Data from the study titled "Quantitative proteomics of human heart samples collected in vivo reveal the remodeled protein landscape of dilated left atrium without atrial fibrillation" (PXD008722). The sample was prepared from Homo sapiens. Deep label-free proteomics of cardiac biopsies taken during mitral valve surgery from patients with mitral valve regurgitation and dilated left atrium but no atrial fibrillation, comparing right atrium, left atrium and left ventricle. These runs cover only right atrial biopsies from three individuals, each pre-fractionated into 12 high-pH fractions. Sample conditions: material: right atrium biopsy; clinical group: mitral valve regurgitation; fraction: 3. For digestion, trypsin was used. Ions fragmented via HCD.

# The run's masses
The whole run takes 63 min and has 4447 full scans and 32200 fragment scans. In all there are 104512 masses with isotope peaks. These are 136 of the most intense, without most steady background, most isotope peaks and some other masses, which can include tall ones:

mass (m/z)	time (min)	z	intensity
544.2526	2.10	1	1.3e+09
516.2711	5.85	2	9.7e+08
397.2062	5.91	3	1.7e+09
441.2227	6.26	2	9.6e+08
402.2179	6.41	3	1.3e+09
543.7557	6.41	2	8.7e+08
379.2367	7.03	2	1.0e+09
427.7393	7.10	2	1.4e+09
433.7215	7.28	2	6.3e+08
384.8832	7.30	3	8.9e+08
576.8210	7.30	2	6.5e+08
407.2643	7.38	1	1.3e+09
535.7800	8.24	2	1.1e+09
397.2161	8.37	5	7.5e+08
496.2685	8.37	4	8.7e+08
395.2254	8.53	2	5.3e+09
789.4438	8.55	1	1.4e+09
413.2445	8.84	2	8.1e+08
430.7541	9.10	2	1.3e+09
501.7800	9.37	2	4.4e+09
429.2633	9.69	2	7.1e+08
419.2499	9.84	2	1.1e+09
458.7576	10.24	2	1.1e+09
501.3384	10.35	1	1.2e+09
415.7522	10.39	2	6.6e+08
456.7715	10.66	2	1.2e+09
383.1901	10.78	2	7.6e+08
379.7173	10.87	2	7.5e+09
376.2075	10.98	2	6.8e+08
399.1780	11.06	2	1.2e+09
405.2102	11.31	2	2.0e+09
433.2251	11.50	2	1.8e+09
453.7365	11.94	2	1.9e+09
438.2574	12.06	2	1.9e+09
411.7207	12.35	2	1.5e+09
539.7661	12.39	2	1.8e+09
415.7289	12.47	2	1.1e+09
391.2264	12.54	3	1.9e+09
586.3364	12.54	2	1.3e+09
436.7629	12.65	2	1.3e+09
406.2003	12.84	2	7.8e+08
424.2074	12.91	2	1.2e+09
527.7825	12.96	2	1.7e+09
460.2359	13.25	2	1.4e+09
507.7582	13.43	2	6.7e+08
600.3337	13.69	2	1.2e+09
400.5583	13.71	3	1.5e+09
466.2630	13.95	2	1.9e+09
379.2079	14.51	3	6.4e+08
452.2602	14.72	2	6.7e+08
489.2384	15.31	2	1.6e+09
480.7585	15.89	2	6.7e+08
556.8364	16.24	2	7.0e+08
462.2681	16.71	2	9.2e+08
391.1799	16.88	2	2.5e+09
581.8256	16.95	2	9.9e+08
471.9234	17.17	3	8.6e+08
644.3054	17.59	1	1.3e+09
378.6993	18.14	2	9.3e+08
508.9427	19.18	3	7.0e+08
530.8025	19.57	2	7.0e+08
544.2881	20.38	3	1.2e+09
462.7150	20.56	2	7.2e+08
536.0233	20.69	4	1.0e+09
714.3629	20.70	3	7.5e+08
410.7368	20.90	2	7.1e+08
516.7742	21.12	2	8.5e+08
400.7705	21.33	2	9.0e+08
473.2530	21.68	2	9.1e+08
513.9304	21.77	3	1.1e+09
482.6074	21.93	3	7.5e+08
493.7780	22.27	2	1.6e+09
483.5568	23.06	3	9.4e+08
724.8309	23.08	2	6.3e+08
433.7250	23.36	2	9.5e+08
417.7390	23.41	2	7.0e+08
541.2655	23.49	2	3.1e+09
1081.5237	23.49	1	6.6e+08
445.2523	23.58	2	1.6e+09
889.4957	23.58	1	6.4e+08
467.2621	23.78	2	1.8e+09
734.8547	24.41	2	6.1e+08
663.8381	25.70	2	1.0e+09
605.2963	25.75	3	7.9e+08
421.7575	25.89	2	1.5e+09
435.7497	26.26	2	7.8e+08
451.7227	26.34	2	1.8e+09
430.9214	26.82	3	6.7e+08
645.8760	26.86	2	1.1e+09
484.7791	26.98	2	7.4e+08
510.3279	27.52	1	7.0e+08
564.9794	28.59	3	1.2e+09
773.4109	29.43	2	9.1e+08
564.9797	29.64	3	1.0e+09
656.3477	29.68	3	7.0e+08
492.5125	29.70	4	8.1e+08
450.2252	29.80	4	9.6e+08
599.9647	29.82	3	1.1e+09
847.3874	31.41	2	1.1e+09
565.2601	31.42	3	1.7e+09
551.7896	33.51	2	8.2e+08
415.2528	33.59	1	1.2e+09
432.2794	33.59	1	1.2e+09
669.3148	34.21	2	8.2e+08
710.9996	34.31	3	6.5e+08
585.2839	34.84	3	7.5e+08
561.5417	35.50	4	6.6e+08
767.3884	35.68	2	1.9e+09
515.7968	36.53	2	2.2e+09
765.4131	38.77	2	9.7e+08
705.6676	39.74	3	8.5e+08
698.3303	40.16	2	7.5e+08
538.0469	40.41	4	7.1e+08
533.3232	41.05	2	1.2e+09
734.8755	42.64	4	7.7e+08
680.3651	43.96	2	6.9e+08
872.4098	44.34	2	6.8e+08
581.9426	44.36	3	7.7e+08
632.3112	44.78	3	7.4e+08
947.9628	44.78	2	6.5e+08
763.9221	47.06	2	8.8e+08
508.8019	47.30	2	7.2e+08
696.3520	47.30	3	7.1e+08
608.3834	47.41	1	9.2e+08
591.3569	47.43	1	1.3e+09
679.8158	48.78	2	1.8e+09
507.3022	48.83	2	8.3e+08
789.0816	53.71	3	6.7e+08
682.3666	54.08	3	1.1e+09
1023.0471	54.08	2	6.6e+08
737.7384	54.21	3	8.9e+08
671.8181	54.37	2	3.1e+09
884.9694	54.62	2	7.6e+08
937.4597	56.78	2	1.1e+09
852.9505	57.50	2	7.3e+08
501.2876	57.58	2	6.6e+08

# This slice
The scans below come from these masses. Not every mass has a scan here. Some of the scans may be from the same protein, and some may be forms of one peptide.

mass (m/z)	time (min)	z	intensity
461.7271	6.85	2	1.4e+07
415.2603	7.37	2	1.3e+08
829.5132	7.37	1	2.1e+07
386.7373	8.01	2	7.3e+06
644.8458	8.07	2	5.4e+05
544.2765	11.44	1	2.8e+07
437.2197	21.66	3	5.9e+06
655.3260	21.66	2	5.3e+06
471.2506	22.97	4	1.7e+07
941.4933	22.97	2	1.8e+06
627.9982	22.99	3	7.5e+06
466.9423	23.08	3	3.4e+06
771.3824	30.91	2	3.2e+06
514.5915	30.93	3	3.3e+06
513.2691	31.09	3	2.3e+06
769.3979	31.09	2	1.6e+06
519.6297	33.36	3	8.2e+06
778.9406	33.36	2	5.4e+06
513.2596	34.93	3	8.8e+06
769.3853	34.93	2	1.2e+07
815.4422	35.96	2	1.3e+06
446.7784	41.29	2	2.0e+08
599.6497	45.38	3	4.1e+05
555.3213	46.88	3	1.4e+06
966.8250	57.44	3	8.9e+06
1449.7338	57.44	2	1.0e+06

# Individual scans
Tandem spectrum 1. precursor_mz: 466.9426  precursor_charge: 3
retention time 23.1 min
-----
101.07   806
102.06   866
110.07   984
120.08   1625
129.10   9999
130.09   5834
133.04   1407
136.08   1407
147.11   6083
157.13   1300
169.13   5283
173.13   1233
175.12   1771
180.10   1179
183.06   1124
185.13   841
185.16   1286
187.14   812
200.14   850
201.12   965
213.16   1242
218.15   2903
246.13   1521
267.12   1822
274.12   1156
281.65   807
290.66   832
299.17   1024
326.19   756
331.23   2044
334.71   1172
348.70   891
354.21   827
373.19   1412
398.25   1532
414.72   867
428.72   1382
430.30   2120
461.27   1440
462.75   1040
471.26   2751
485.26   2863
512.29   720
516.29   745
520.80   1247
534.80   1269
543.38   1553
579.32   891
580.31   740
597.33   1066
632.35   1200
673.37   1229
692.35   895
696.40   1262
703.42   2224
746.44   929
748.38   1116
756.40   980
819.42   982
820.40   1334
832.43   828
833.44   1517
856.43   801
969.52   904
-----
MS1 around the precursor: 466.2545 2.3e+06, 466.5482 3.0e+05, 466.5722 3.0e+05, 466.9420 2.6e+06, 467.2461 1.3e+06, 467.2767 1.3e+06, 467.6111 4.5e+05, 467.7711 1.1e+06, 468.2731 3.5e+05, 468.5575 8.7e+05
Peak labels: a1 101.07; immonium E 102.06; b2-H2O(2+) 120.08; y1-H2O 129.10; y1-NH3 130.09; y1 147.11; y2-H2O 200.14; y2-NH3 201.12; y2 218.15; y3 331.23; b7(2+) 428.72; y4 430.30; precursor-NH3(3+) 461.27; b8(2+) 485.26; b9(2+) 534.80; y5 543.38; b7 856.43; b8 969.52
Putative peptide: QKQ(+0.98)LEDILVLAK - 0.35 or Q(+0.98)KQLEDILVLAK - 0.10 or something unlisted - 0.55
Too few site-determining ions to place the modification firmly.

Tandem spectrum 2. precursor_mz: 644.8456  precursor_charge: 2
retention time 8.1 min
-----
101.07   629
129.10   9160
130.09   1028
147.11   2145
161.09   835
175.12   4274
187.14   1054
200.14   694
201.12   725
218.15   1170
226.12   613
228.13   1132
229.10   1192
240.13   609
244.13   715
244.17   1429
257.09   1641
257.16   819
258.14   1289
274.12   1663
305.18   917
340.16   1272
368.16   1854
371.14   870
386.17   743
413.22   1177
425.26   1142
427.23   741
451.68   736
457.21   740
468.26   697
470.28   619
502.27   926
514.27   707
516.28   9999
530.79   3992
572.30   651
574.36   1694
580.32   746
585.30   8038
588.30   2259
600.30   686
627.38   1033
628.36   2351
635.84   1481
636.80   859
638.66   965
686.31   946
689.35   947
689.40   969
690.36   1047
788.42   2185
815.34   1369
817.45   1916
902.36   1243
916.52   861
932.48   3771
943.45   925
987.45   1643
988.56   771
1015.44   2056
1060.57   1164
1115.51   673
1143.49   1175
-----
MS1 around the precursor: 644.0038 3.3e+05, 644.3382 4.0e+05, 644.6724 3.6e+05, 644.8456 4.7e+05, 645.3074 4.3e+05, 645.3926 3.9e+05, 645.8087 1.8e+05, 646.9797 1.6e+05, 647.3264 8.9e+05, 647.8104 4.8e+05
Peak labels: immonium Q 101.07; y1 175.12; a2 201.12; y9(2+) 530.79; y5 574.36; y10(2+) 588.30; b5 600.30; precursor-H2O(2+) 635.84; y6 689.40; y7 817.45; y8 932.48; y9 1060.57
Putative peptide: IDKDQDGKITR - 0.99

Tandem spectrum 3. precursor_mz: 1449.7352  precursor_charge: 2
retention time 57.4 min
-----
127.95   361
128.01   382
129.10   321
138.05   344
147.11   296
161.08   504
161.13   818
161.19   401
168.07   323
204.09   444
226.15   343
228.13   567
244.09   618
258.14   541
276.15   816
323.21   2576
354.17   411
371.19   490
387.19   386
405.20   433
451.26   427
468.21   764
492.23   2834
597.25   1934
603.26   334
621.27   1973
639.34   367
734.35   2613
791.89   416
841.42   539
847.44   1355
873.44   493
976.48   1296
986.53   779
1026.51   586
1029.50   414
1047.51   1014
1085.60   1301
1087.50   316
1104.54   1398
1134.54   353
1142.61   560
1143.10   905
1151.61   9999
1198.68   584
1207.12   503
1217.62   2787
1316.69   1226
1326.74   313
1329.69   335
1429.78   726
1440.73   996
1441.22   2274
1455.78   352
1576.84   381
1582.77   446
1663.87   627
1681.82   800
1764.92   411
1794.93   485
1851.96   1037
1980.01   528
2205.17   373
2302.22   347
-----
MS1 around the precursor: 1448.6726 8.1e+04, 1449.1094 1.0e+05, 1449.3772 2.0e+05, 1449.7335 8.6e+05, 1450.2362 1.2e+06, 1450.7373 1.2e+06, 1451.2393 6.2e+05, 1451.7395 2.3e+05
Peak labels: y1-H2O 129.10; y1 147.11; internal-PK 226.15; internal-LN 228.13; internal-NE 244.09; y2-H2O 258.14; y2 276.15; internal-PPK 323.21; b3 354.17; internal-LQE 371.19; y3-H2O 387.19; y3 405.20; internal-PPKQ 451.26; b4 468.21; y4 492.23; b5 597.25; y5-H2O 603.26; y5 621.27; internal-PPKQST 639.34; y6 734.35; b14(2+) 791.89; b15(2+) 841.42; y7 847.44; y8 976.48; b18(2+) 1026.51; b9-H2O 1029.50; b9 1047.51; y9-NH3 1087.50; y9 1104.54; b10 1134.54; y20-H2O(2+) 1142.61; y20-NH3(2+) 1143.10; y20(2+) 1151.61; y21-H2O(2+) 1207.12; y10 1217.62; y11 1316.69; y23(2+) 1329.69; y12 1429.78; precursor-H2O(2+) 1440.73; precursor-NH3(2+) 1441.22; y13 1576.84; b14 1582.77; y14 1663.87; b15 1681.82; y15 1764.92; b16 1794.93; y16 1851.96; y17 1980.01; y19 2205.17; y20 2302.22
Putative peptide: (-17.03)-QELNEPPKQSTSFLVLQEILESEEK - 0.99

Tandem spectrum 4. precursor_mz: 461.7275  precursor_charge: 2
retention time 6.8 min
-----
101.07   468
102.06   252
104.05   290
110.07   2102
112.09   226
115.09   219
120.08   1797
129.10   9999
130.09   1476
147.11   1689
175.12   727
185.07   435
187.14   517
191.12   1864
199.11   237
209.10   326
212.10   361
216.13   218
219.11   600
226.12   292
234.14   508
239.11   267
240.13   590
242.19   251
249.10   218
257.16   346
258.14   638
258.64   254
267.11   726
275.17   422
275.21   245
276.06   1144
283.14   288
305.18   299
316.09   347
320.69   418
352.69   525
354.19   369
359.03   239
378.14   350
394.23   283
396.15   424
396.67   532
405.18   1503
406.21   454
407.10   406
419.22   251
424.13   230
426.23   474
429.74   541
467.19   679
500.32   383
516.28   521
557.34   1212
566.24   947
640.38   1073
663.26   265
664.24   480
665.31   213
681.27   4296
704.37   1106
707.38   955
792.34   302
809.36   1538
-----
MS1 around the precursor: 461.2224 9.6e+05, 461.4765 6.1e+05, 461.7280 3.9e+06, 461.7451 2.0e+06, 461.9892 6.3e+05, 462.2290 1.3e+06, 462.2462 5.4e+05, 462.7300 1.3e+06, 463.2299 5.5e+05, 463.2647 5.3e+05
Peak labels: immonium Q 101.07; immonium M 104.05; y1-H2O 129.10; y1-NH3 130.09; y1 147.11; b2 242.19; y2-H2O 257.16; y2-NH3 258.14; y2 275.17; y6-NH3(2+) 396.67; y6(2+) 405.18; y3 406.21; internal-DC(+57.02)M 407.10; y4 566.24; y5-H2O 663.26; y5-NH3 664.24; y5 681.27; y6-NH3 792.34; y6 809.36
Putative peptide: LKDC(+57.02)MQK - 0.99

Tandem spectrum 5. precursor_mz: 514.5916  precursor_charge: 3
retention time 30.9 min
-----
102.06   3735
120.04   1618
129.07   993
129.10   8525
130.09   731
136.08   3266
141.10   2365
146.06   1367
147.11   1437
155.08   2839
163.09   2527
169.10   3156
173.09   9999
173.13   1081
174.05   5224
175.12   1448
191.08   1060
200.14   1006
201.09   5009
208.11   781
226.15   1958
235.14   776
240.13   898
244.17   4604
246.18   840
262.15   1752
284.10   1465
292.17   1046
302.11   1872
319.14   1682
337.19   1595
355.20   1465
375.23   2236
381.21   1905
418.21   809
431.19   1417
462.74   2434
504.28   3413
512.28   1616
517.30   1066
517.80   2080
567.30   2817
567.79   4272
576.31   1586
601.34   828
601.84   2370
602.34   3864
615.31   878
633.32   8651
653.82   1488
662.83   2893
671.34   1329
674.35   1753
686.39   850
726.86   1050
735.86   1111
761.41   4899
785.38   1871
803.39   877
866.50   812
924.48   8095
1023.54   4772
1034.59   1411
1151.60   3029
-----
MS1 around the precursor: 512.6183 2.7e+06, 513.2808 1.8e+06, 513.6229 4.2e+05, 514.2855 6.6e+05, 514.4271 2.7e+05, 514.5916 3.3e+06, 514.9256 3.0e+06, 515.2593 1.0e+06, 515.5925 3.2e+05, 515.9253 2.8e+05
Peak labels: immonium E 102.06; immonium Y 136.08; a2 173.09; y1 175.12; b2 201.09; y2 262.15; internal-YK 292.17; internal-W(+3.99)Q 319.14; y3 375.23; y6(2+) 381.21; internal-W(+3.99)QV 418.21; y7(2+) 462.74; y4 504.28; y8(2+) 512.28; y9-H2O(2+) 567.30; y9-NH3(2+) 567.79; y9(2+) 576.31; y5-H2O 615.31; y5 633.32; y10-NH3(2+) 662.83; y10(2+) 671.34; y11-H2O(2+) 726.86; y11(2+) 735.86; y6 761.41; y7 924.48; y8 1023.54; y9 1151.60
Putative peptide: AEW(+3.99)QVYKEEISR - 0.90

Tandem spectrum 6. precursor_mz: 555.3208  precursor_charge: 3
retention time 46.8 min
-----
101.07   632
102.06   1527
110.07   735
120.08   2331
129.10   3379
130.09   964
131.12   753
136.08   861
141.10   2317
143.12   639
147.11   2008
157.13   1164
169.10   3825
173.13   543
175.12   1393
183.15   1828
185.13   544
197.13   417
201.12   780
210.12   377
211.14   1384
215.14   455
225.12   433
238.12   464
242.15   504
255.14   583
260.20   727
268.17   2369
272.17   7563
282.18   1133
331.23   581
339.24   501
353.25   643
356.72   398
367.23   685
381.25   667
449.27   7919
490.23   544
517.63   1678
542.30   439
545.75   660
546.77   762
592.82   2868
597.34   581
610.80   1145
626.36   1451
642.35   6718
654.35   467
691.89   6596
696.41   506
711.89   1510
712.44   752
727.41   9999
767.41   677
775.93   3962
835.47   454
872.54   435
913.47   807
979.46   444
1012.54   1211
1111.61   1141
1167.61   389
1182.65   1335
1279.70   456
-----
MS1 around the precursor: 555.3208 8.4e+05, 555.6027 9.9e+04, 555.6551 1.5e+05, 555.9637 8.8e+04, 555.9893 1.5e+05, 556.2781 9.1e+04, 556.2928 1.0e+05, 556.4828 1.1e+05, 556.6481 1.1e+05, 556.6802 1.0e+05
Peak labels: immonium E 102.06; internal-PA-CO 141.10; internal-PA 169.10; internal-VT-CO 173.13; y1 175.12; a2 183.15; internal-VT 201.12; b2 211.14; y2-NH3 255.14; internal-PAV 268.17; y2 272.17; b3 282.18; a4 353.25; internal-PAVV 367.23; b4 381.25; y7(2+) 449.27; y14(3+) 517.63; y9(2+) 542.30; y10(2+) 592.82; y11(2+) 642.35; y12(2+) 691.89; y13(2+) 727.41; y6-NH3 767.41; y14(2+) 775.93; y10-NH3 1167.61
Putative peptide: LPAVVTADLRLNEPR - 0.99

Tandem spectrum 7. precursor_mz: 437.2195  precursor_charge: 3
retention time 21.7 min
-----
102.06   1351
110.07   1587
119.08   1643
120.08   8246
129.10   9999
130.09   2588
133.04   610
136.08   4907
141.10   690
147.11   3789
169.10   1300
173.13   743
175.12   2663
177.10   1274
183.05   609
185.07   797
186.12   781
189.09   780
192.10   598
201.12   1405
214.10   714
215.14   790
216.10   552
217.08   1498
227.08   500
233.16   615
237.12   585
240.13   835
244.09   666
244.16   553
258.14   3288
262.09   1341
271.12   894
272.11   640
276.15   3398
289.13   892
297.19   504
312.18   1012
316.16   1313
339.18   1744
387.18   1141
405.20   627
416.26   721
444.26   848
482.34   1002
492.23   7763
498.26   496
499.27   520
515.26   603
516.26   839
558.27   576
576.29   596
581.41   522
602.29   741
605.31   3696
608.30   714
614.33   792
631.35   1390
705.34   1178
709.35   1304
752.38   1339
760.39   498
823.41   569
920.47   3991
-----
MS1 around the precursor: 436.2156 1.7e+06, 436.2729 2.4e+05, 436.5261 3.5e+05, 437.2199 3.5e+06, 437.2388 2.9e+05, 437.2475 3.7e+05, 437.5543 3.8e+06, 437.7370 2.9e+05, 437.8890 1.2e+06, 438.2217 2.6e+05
Peak labels: immonium E 102.06; immonium F 120.08; y1-H2O 129.10; y1-NH3 130.09; immonium C(cam) 133.04; internal-PA-CO 141.10; y1 147.11; internal-PA 169.10; internal-LS-CO 173.13; internal-SE-CO 189.09; internal-LS 201.12; internal-SE 217.08; y2-H2O 258.14; b2 262.09; b5-NH3(2+) 271.12; y2 276.15; internal-C(+57.02)K 289.13; internal-KPA 297.19; internal-PAF 316.16; y3-H2O 387.18; y3 405.20; internal-KPAF 444.26; y4 492.23; b5 558.27; y5 605.31; b6 705.34; y6 752.38; y7 823.41; y8 920.47
Putative peptide: TC(+57.02)KPAFLSEEK - 0.99

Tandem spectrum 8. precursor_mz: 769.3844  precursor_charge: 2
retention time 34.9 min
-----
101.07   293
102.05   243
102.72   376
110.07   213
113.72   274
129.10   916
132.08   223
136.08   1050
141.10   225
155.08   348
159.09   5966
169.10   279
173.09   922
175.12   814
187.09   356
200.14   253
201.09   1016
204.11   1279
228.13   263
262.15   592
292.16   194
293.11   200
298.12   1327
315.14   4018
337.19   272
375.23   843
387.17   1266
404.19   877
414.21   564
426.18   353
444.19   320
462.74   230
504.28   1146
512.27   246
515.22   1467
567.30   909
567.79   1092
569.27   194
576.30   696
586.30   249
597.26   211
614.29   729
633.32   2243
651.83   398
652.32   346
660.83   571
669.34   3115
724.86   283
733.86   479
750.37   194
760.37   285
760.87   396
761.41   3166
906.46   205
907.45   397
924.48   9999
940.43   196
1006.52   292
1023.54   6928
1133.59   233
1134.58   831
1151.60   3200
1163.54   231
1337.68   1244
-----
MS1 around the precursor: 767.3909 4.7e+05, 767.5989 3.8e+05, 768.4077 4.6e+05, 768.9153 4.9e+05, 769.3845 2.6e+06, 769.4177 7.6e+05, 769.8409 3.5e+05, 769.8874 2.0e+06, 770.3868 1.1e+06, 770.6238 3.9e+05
Compared with scan 5, this peptide measures about 4.00 Da lighter. The peaks in common include scan 5's y5, y6, y7, y7(2+), y8, y8(2+), y9 and y9(2+). Moved by the same mass, divided by the ion's charge: that scan's y10(2+) to 669.34, y11(2+) to 733.86.
Peak labels: immonium Q 101.07; immonium E 102.05; immonium Y 136.08; immonium W 159.09; a2 173.09; y1 175.12; internal-QV-CO 200.14; b2 201.09; internal-QV 228.13; y2 262.15; internal-YK 292.16; internal-WQ 315.14; y3 375.23; b3 387.17; internal-WQV 414.21; internal-EWQ-H2O 426.18; internal-EWQ 444.19; y7(2+) 462.74; y4 504.28; y8(2+) 512.27; b4 515.22; y9-H2O(2+) 567.30; y9-NH3(2+) 567.79; y9(2+) 576.30; a5 586.30; b5-NH3 597.26; b5 614.29; y5 633.32; y10-NH3(2+) 660.83; y10(2+) 669.34; y11-H2O(2+) 724.86; y11(2+) 733.86; precursor-H2O(2+) 760.37; precursor-NH3(2+) 760.87; y6 761.41; y7-H2O 906.46; y7-NH3 907.45; y7 924.48; y8-NH3 1006.52; y8 1023.54; y9-H2O 1133.59; y9-NH3 1134.58; y9 1151.60; b9 1163.54; y10 1337.68
Putative peptide: AEWQVYKEEISR - 0.99

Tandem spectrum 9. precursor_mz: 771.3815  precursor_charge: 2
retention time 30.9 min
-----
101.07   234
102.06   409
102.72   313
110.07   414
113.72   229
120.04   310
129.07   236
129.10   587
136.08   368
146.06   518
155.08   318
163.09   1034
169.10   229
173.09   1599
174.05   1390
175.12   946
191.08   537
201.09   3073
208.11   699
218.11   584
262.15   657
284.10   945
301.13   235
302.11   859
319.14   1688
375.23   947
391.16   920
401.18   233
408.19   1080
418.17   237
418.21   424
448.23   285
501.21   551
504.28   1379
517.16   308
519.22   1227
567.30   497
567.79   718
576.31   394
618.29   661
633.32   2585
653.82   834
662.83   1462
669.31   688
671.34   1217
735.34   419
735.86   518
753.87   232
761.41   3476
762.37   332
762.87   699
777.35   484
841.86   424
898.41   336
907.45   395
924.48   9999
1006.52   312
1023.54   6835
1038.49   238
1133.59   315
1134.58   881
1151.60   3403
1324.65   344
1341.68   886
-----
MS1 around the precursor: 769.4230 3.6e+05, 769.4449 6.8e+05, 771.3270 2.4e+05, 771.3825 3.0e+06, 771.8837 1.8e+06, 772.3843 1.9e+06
Same neutral mass as scan 5, in a different charge state and at about the same time. Shared peaks include that scan's y5, y6, y7, y8, y9, y9(2+), y10(2+) and y11(2+).
Peak labels: immonium Q 101.07; immonium E 102.06; immonium Y 136.08; a2 173.09; y1 175.12; b2 201.09; y2 262.15; internal-W(+3.99)Q 319.14; y3 375.23; b3 391.16; internal-W(+3.99)QV 418.21; b4-H2O 501.21; y4 504.28; b4 519.22; y9-H2O(2+) 567.30; y9-NH3(2+) 567.79; y9(2+) 576.31; b5 618.29; y5 633.32; y10-NH3(2+) 662.83; y10(2+) 671.34; y11(2+) 735.86; y6 761.41; precursor-H2O(2+) 762.37; precursor-NH3(2+) 762.87; y7-NH3 907.45; y7 924.48; y8-NH3 1006.52; y8 1023.54; b8 1038.49; y9-H2O 1133.59; y9-NH3 1134.58; y9 1151.60; y10-NH3 1324.65; y10 1341.68
Putative peptide: AEW(+3.99)QVYKEEISR - 0.90

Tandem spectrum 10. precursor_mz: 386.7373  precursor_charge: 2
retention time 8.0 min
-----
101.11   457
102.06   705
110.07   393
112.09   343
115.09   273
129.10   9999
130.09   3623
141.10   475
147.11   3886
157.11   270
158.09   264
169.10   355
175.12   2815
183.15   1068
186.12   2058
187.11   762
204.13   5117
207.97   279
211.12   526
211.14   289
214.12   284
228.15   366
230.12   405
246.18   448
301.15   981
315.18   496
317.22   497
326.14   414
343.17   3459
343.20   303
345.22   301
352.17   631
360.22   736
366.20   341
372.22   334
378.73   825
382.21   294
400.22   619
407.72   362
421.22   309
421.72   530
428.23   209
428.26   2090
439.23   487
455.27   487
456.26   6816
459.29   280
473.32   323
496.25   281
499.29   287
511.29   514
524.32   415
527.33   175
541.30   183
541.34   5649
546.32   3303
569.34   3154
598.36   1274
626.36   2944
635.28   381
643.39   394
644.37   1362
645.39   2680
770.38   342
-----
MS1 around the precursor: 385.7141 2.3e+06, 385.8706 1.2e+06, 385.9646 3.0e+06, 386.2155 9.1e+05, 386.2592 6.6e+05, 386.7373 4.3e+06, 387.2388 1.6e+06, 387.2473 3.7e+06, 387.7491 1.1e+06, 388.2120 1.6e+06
Peak labels: immonium K 101.11; immonium E 102.06; immonium R-NH3 112.09; y1-H2O 129.10; y1-NH3 130.09; y1 147.11; y2-H2O 186.12; y2-NH3 187.11; y2 204.13; a3 315.18; y3 317.22; b3-NH3 326.14; b3 343.17; a4 428.26; b4-NH3 439.23; b4 456.26; a5 541.34; b5 569.34; a6 598.36; b6 626.36
Putative peptide: RGEIIGK - 0.90

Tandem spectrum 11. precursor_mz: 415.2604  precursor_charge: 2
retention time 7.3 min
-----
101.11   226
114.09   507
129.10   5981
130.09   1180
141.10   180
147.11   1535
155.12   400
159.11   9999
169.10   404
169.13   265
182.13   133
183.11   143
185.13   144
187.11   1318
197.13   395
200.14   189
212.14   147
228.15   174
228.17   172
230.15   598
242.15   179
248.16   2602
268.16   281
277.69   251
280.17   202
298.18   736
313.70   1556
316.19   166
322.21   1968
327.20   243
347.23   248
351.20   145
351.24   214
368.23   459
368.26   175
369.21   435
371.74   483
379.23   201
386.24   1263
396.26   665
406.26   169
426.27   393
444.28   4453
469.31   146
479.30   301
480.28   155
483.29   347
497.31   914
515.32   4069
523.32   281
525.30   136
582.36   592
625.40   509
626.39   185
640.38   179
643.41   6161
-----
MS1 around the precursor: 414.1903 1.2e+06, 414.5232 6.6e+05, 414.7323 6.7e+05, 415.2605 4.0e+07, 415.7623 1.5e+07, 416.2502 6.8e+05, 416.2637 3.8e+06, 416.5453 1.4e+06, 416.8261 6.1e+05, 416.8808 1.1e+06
Peak labels: immonium K 101.11; y1-H2O 129.10; y1-NH3 130.09; y1 147.11; a2 159.11; b2-H2O 169.10; internal-PV-CO 169.13; b2 187.11; internal-PV 197.13; internal-KA 200.14; internal-VK 228.17; y2-H2O 230.15; b5(2+) 242.15; y2 248.16; internal-APV 268.16; b3-NH3 298.18; y6-NH3(2+) 313.70; y6(2+) 322.21; y3 347.23; b4-H2O 368.23; b4-NH3 369.21; y7(2+) 371.74; b4 386.24; internal-VKAP 396.26; precursor-H2O(2+) 406.26; y4-H2O 426.27; y4 444.28; b5 483.29; y5-H2O 497.31; y5 515.32; b6 582.36; y6-H2O 625.40; y6 643.41
Putative peptide: SVKAPVTK - 0.99

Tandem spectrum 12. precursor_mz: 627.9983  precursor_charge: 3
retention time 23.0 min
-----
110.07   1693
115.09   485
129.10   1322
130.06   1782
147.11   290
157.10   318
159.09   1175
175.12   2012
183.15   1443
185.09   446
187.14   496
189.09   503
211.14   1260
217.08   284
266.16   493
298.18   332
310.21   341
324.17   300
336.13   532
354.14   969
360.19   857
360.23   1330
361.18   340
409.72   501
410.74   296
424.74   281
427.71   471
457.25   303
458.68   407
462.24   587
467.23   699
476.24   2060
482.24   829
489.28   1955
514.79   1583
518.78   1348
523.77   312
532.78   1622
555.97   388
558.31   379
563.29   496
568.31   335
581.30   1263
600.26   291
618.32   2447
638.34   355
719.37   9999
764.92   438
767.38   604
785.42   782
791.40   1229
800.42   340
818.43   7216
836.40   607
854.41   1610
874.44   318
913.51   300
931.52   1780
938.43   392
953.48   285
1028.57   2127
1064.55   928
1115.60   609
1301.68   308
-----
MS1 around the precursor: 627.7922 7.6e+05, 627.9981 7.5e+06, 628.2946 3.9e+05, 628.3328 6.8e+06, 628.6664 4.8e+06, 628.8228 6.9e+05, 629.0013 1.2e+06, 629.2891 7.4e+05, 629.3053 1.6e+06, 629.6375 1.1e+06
Peak labels: immonium H 110.07; internal-SP-CO 157.10; immonium W 159.09; y1 175.12; internal-PL-CO 183.15; internal-SP 185.09; a2 189.09; internal-PL 211.14; b2 217.08; internal-HK 266.16; internal-SPL 298.18; internal-PLV 310.21; b3-H2O 336.13; b3 354.14; y6(2+) 360.19; y3 360.23; y7(2+) 409.72; b7(2+) 427.71; y8-H2O(2+) 457.25; b8-H2O(2+) 467.23; b8(2+) 476.24; b4 482.24; y4 489.28; y9(2+) 514.79; b9-H2O(2+) 523.77; b9(2+) 532.78; y14(3+) 555.97; y10(2+) 558.31; b5-H2O 563.29; b5 581.30; y5 618.32; y6 719.37; y13(2+) 764.92; b6 767.38; y7-H2O 800.42; y7 818.43; b7-H2O 836.40; b7 854.41; y8-H2O 913.51; y8 931.52; y9 1028.57; b9 1064.55; y10 1115.60; y11 1301.68
Putative peptide: SEHKVWSPLVTEEGKR - 0.99

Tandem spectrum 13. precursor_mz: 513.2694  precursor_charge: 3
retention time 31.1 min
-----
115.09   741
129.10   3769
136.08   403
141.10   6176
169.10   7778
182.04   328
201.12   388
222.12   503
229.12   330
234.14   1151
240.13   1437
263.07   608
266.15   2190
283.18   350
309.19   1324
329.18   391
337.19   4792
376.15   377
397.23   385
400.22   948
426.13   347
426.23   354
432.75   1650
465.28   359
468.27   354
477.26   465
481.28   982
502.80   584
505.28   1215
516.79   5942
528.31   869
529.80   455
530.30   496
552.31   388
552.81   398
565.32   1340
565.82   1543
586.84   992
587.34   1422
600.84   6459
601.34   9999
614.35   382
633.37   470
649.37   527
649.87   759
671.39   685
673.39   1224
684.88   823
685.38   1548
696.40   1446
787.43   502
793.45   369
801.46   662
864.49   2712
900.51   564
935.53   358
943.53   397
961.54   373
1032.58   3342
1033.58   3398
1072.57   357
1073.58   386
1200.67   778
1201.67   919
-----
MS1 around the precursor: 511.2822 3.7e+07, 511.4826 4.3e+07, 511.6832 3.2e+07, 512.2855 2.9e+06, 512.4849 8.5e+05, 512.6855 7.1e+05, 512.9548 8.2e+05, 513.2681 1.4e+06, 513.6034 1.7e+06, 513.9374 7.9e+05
Peak labels: y1-H2O 129.10; immonium Y 136.08; a2 201.12; b2 229.12; y2 234.14; b3 376.15; y4 477.26; y6 673.39; y7 787.43; y8 900.51
Putative peptide: LDM(+15.99)YVLNPVKDSK - 0.90

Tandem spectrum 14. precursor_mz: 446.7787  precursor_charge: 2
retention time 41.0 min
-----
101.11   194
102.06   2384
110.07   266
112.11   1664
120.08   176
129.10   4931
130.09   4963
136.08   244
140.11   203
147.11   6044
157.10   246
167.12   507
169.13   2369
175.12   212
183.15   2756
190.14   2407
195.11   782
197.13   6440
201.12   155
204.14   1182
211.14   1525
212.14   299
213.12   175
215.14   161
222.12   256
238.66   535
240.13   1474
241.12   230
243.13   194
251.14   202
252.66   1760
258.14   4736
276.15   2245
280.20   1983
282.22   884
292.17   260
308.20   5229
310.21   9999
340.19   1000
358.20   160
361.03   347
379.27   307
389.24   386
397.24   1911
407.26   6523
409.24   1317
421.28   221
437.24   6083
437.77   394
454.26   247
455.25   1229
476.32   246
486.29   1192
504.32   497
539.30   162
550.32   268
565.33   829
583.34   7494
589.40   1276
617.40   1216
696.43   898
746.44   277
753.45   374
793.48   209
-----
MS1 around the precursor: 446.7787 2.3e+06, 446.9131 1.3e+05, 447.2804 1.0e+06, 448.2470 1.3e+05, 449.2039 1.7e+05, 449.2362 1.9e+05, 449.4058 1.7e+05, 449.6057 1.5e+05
Peak labels: none
Putative peptide: unassigned

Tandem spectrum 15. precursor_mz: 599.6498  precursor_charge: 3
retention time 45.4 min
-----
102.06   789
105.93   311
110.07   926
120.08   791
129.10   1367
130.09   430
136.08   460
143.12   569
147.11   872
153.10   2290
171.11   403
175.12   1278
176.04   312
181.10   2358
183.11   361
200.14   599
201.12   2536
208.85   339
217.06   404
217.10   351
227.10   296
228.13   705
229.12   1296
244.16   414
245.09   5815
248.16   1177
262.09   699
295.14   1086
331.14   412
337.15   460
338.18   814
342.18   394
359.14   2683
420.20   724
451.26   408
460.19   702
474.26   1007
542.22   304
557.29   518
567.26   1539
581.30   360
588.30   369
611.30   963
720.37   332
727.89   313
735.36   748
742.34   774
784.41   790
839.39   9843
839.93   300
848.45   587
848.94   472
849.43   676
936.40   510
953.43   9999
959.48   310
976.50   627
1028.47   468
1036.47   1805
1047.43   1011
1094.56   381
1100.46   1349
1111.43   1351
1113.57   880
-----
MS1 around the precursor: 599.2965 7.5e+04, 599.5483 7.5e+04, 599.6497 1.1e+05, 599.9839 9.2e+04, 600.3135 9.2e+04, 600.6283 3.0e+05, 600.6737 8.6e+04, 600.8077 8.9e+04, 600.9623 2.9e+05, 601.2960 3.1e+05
Peak labels: immonium E 102.06; immonium H 110.07; immonium F 120.08; y1-H2O 129.10; y1-NH3 130.09; y1 147.11; a2 201.12; b2 229.12; y2 248.16; y4 474.26; y9(2+) 557.29; y5 588.30; y6 735.36; y13(2+) 784.41; y14-H2O(2+) 839.93; y7 848.45; y14(2+) 848.94; y14(2+)+i 849.43; y8-NH3 959.48; y8 976.50; y9 1113.57
Putative peptide: VENLNIHQIFNPETK isolated at M+1 - 0.99

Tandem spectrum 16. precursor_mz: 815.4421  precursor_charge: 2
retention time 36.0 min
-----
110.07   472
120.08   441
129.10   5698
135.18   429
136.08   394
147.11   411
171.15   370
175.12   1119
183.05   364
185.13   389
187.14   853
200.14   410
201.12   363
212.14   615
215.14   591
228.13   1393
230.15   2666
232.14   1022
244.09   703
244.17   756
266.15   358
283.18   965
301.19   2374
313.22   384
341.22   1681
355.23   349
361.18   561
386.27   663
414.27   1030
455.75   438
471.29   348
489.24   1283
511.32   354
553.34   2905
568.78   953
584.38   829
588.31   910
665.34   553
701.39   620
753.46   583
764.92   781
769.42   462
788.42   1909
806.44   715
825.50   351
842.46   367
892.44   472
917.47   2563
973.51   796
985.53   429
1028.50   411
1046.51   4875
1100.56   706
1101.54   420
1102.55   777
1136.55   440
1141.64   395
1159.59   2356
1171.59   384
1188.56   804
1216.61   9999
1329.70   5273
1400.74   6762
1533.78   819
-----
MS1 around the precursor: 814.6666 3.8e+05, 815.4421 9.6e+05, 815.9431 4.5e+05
Peak labels: y1 175.12; internal-AL 185.13; internal-KA 200.14; internal-SL 201.12; b2-H2O 212.14; internal-VQ 228.13; b2 230.15; y2 232.14; b3-H2O 283.18; b3 301.19; internal-KAL 313.22; internal-LVQ 341.22; internal-ALGL 355.23; y3 361.18; a4 386.27; b4 414.27; b5 471.29; y4 489.24; b6 584.38; y5 588.31; y6 701.39; y14(2+) 764.92; y7 788.42; precursor-H2O(2+) 806.44; b8 842.46; y8 917.47; y9-H2O 1028.50; y9 1046.51; b11 1141.64; y10 1159.59; y11 1216.61; y12 1329.70; y13 1400.74
Putative peptide: TKALGLEESLVQEGR - 0.99

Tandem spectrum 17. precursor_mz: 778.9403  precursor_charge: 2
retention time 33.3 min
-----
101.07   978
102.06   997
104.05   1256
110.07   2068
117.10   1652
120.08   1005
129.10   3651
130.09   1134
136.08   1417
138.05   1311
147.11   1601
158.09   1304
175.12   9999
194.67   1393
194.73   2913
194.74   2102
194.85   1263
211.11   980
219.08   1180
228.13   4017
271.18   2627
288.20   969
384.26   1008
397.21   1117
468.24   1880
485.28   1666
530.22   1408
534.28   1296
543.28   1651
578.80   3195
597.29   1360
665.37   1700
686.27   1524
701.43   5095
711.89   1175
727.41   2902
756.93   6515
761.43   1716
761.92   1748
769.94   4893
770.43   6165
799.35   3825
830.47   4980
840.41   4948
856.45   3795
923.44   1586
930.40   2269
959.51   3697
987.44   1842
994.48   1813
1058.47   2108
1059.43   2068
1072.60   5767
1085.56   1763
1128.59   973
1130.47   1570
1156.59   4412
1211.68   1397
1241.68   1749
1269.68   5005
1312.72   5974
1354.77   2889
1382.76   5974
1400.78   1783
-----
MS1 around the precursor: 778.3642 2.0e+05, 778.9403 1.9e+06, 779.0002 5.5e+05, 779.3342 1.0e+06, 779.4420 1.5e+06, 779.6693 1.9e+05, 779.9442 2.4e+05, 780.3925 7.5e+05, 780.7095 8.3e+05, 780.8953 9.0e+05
Peak labels: immonium Q 101.07; immonium E 102.06; y1-NH3 158.09; y1 175.12; b2-NH3 211.11; b2 228.13; y2-NH3 271.18; y2 288.20; y3-NH3 384.26; b4 485.28; b9-H2O(2+) 534.28; b9(2+) 543.28; b10(2+) 578.80; y11(2+) 665.37; y6 701.43; b6 727.41; precursor-H2O(2+) 769.94; precursor-NH3(2+) 770.43; y7 830.47; b7 856.45; y8 959.51; y9 1072.60; b9 1085.56; b10 1156.59; y10-NH3 1211.68; a11 1241.68; b11 1269.68; y11-NH3 1312.72; a12 1354.77; b12 1382.76
Putative peptide: VQTRLEETQALLR - 0.99

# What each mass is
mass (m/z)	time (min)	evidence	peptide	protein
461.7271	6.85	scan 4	LKDC(+57.02)MQK	MACF1
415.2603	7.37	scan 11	SVKAPVTK	PDLIM1
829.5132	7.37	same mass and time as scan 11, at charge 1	SVKAPVTK	PDLIM1
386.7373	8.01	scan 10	RGEIIGK	MAP1A
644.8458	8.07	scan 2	IDKDQDGKITR	MACF1 (or a close relative)
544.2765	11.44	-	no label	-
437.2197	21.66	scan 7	TC(+57.02)KPAFLSEEK	MACF1
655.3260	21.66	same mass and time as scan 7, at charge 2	TC(+57.02)KPAFLSEEK	MACF1
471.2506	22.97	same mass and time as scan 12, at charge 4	SEHKVWSPLVTEEGKR	PDLIM1
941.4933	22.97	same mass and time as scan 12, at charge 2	SEHKVWSPLVTEEGKR	PDLIM1
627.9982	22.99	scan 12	SEHKVWSPLVTEEGKR	PDLIM1
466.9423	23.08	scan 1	QKQ(+0.98)LEDILVLAK (only a guess)	MACF1, if the peptide is right
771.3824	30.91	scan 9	AEW(+3.99)QVYKEEISR	TFAM
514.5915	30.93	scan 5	AEW(+3.99)QVYKEEISR	TFAM
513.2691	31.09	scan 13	LDM(+15.99)YVLNPVKDSK	MAP1A
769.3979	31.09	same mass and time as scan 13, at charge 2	LDM(+15.99)YVLNPVKDSK	MAP1A
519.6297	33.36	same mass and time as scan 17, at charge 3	VQTRLEETQALLR	DCTN1
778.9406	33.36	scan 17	VQTRLEETQALLR	DCTN1
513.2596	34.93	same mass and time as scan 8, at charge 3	AEWQVYKEEISR	TFAM
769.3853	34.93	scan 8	AEWQVYKEEISR	TFAM
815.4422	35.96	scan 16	TKALGLEESLVQEGR	MAP1A
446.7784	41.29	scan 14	no label	-
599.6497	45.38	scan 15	VENLNIHQIFNPETK isolated at M+1	MACF1
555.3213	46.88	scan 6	LPAVVTADLRLNEPR	ETFB
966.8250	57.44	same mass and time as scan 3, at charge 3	(-17.03)-QELNEPPKQSTSFLVLQEILESEEK	PDLIM1
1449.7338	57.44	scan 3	(-17.03)-QELNEPPKQSTSFLVLQEILESEEK	PDLIM1

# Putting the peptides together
- Scans 2, 4, 7 and 15: 4 peptides of Microtubule-actin cross-linking factor 1, isoforms 1/2/3/4/5 (MACF1, Q9UPN3). These scans cover residues 2543-2557, 2993-3003, 4903-4909 and 7053-7063 of its 7388 residues. 1 of the peptides could also come from a close relative. Scan 1 may belong here too.
- Scans 3, 11 and 12: 3 peptides of PDZ and LIM domain protein 1 (PDLIM1, O00151). These scans cover residues 84-99, 204-228 and 239-246 of its 329 residues.
- Scans 10, 13 and 16: 3 peptides of Microtubule-associated protein 1A (MAP1A, P78559). These scans cover residues 198-210, 924-930 and 1618-1632 of its 2803 residues.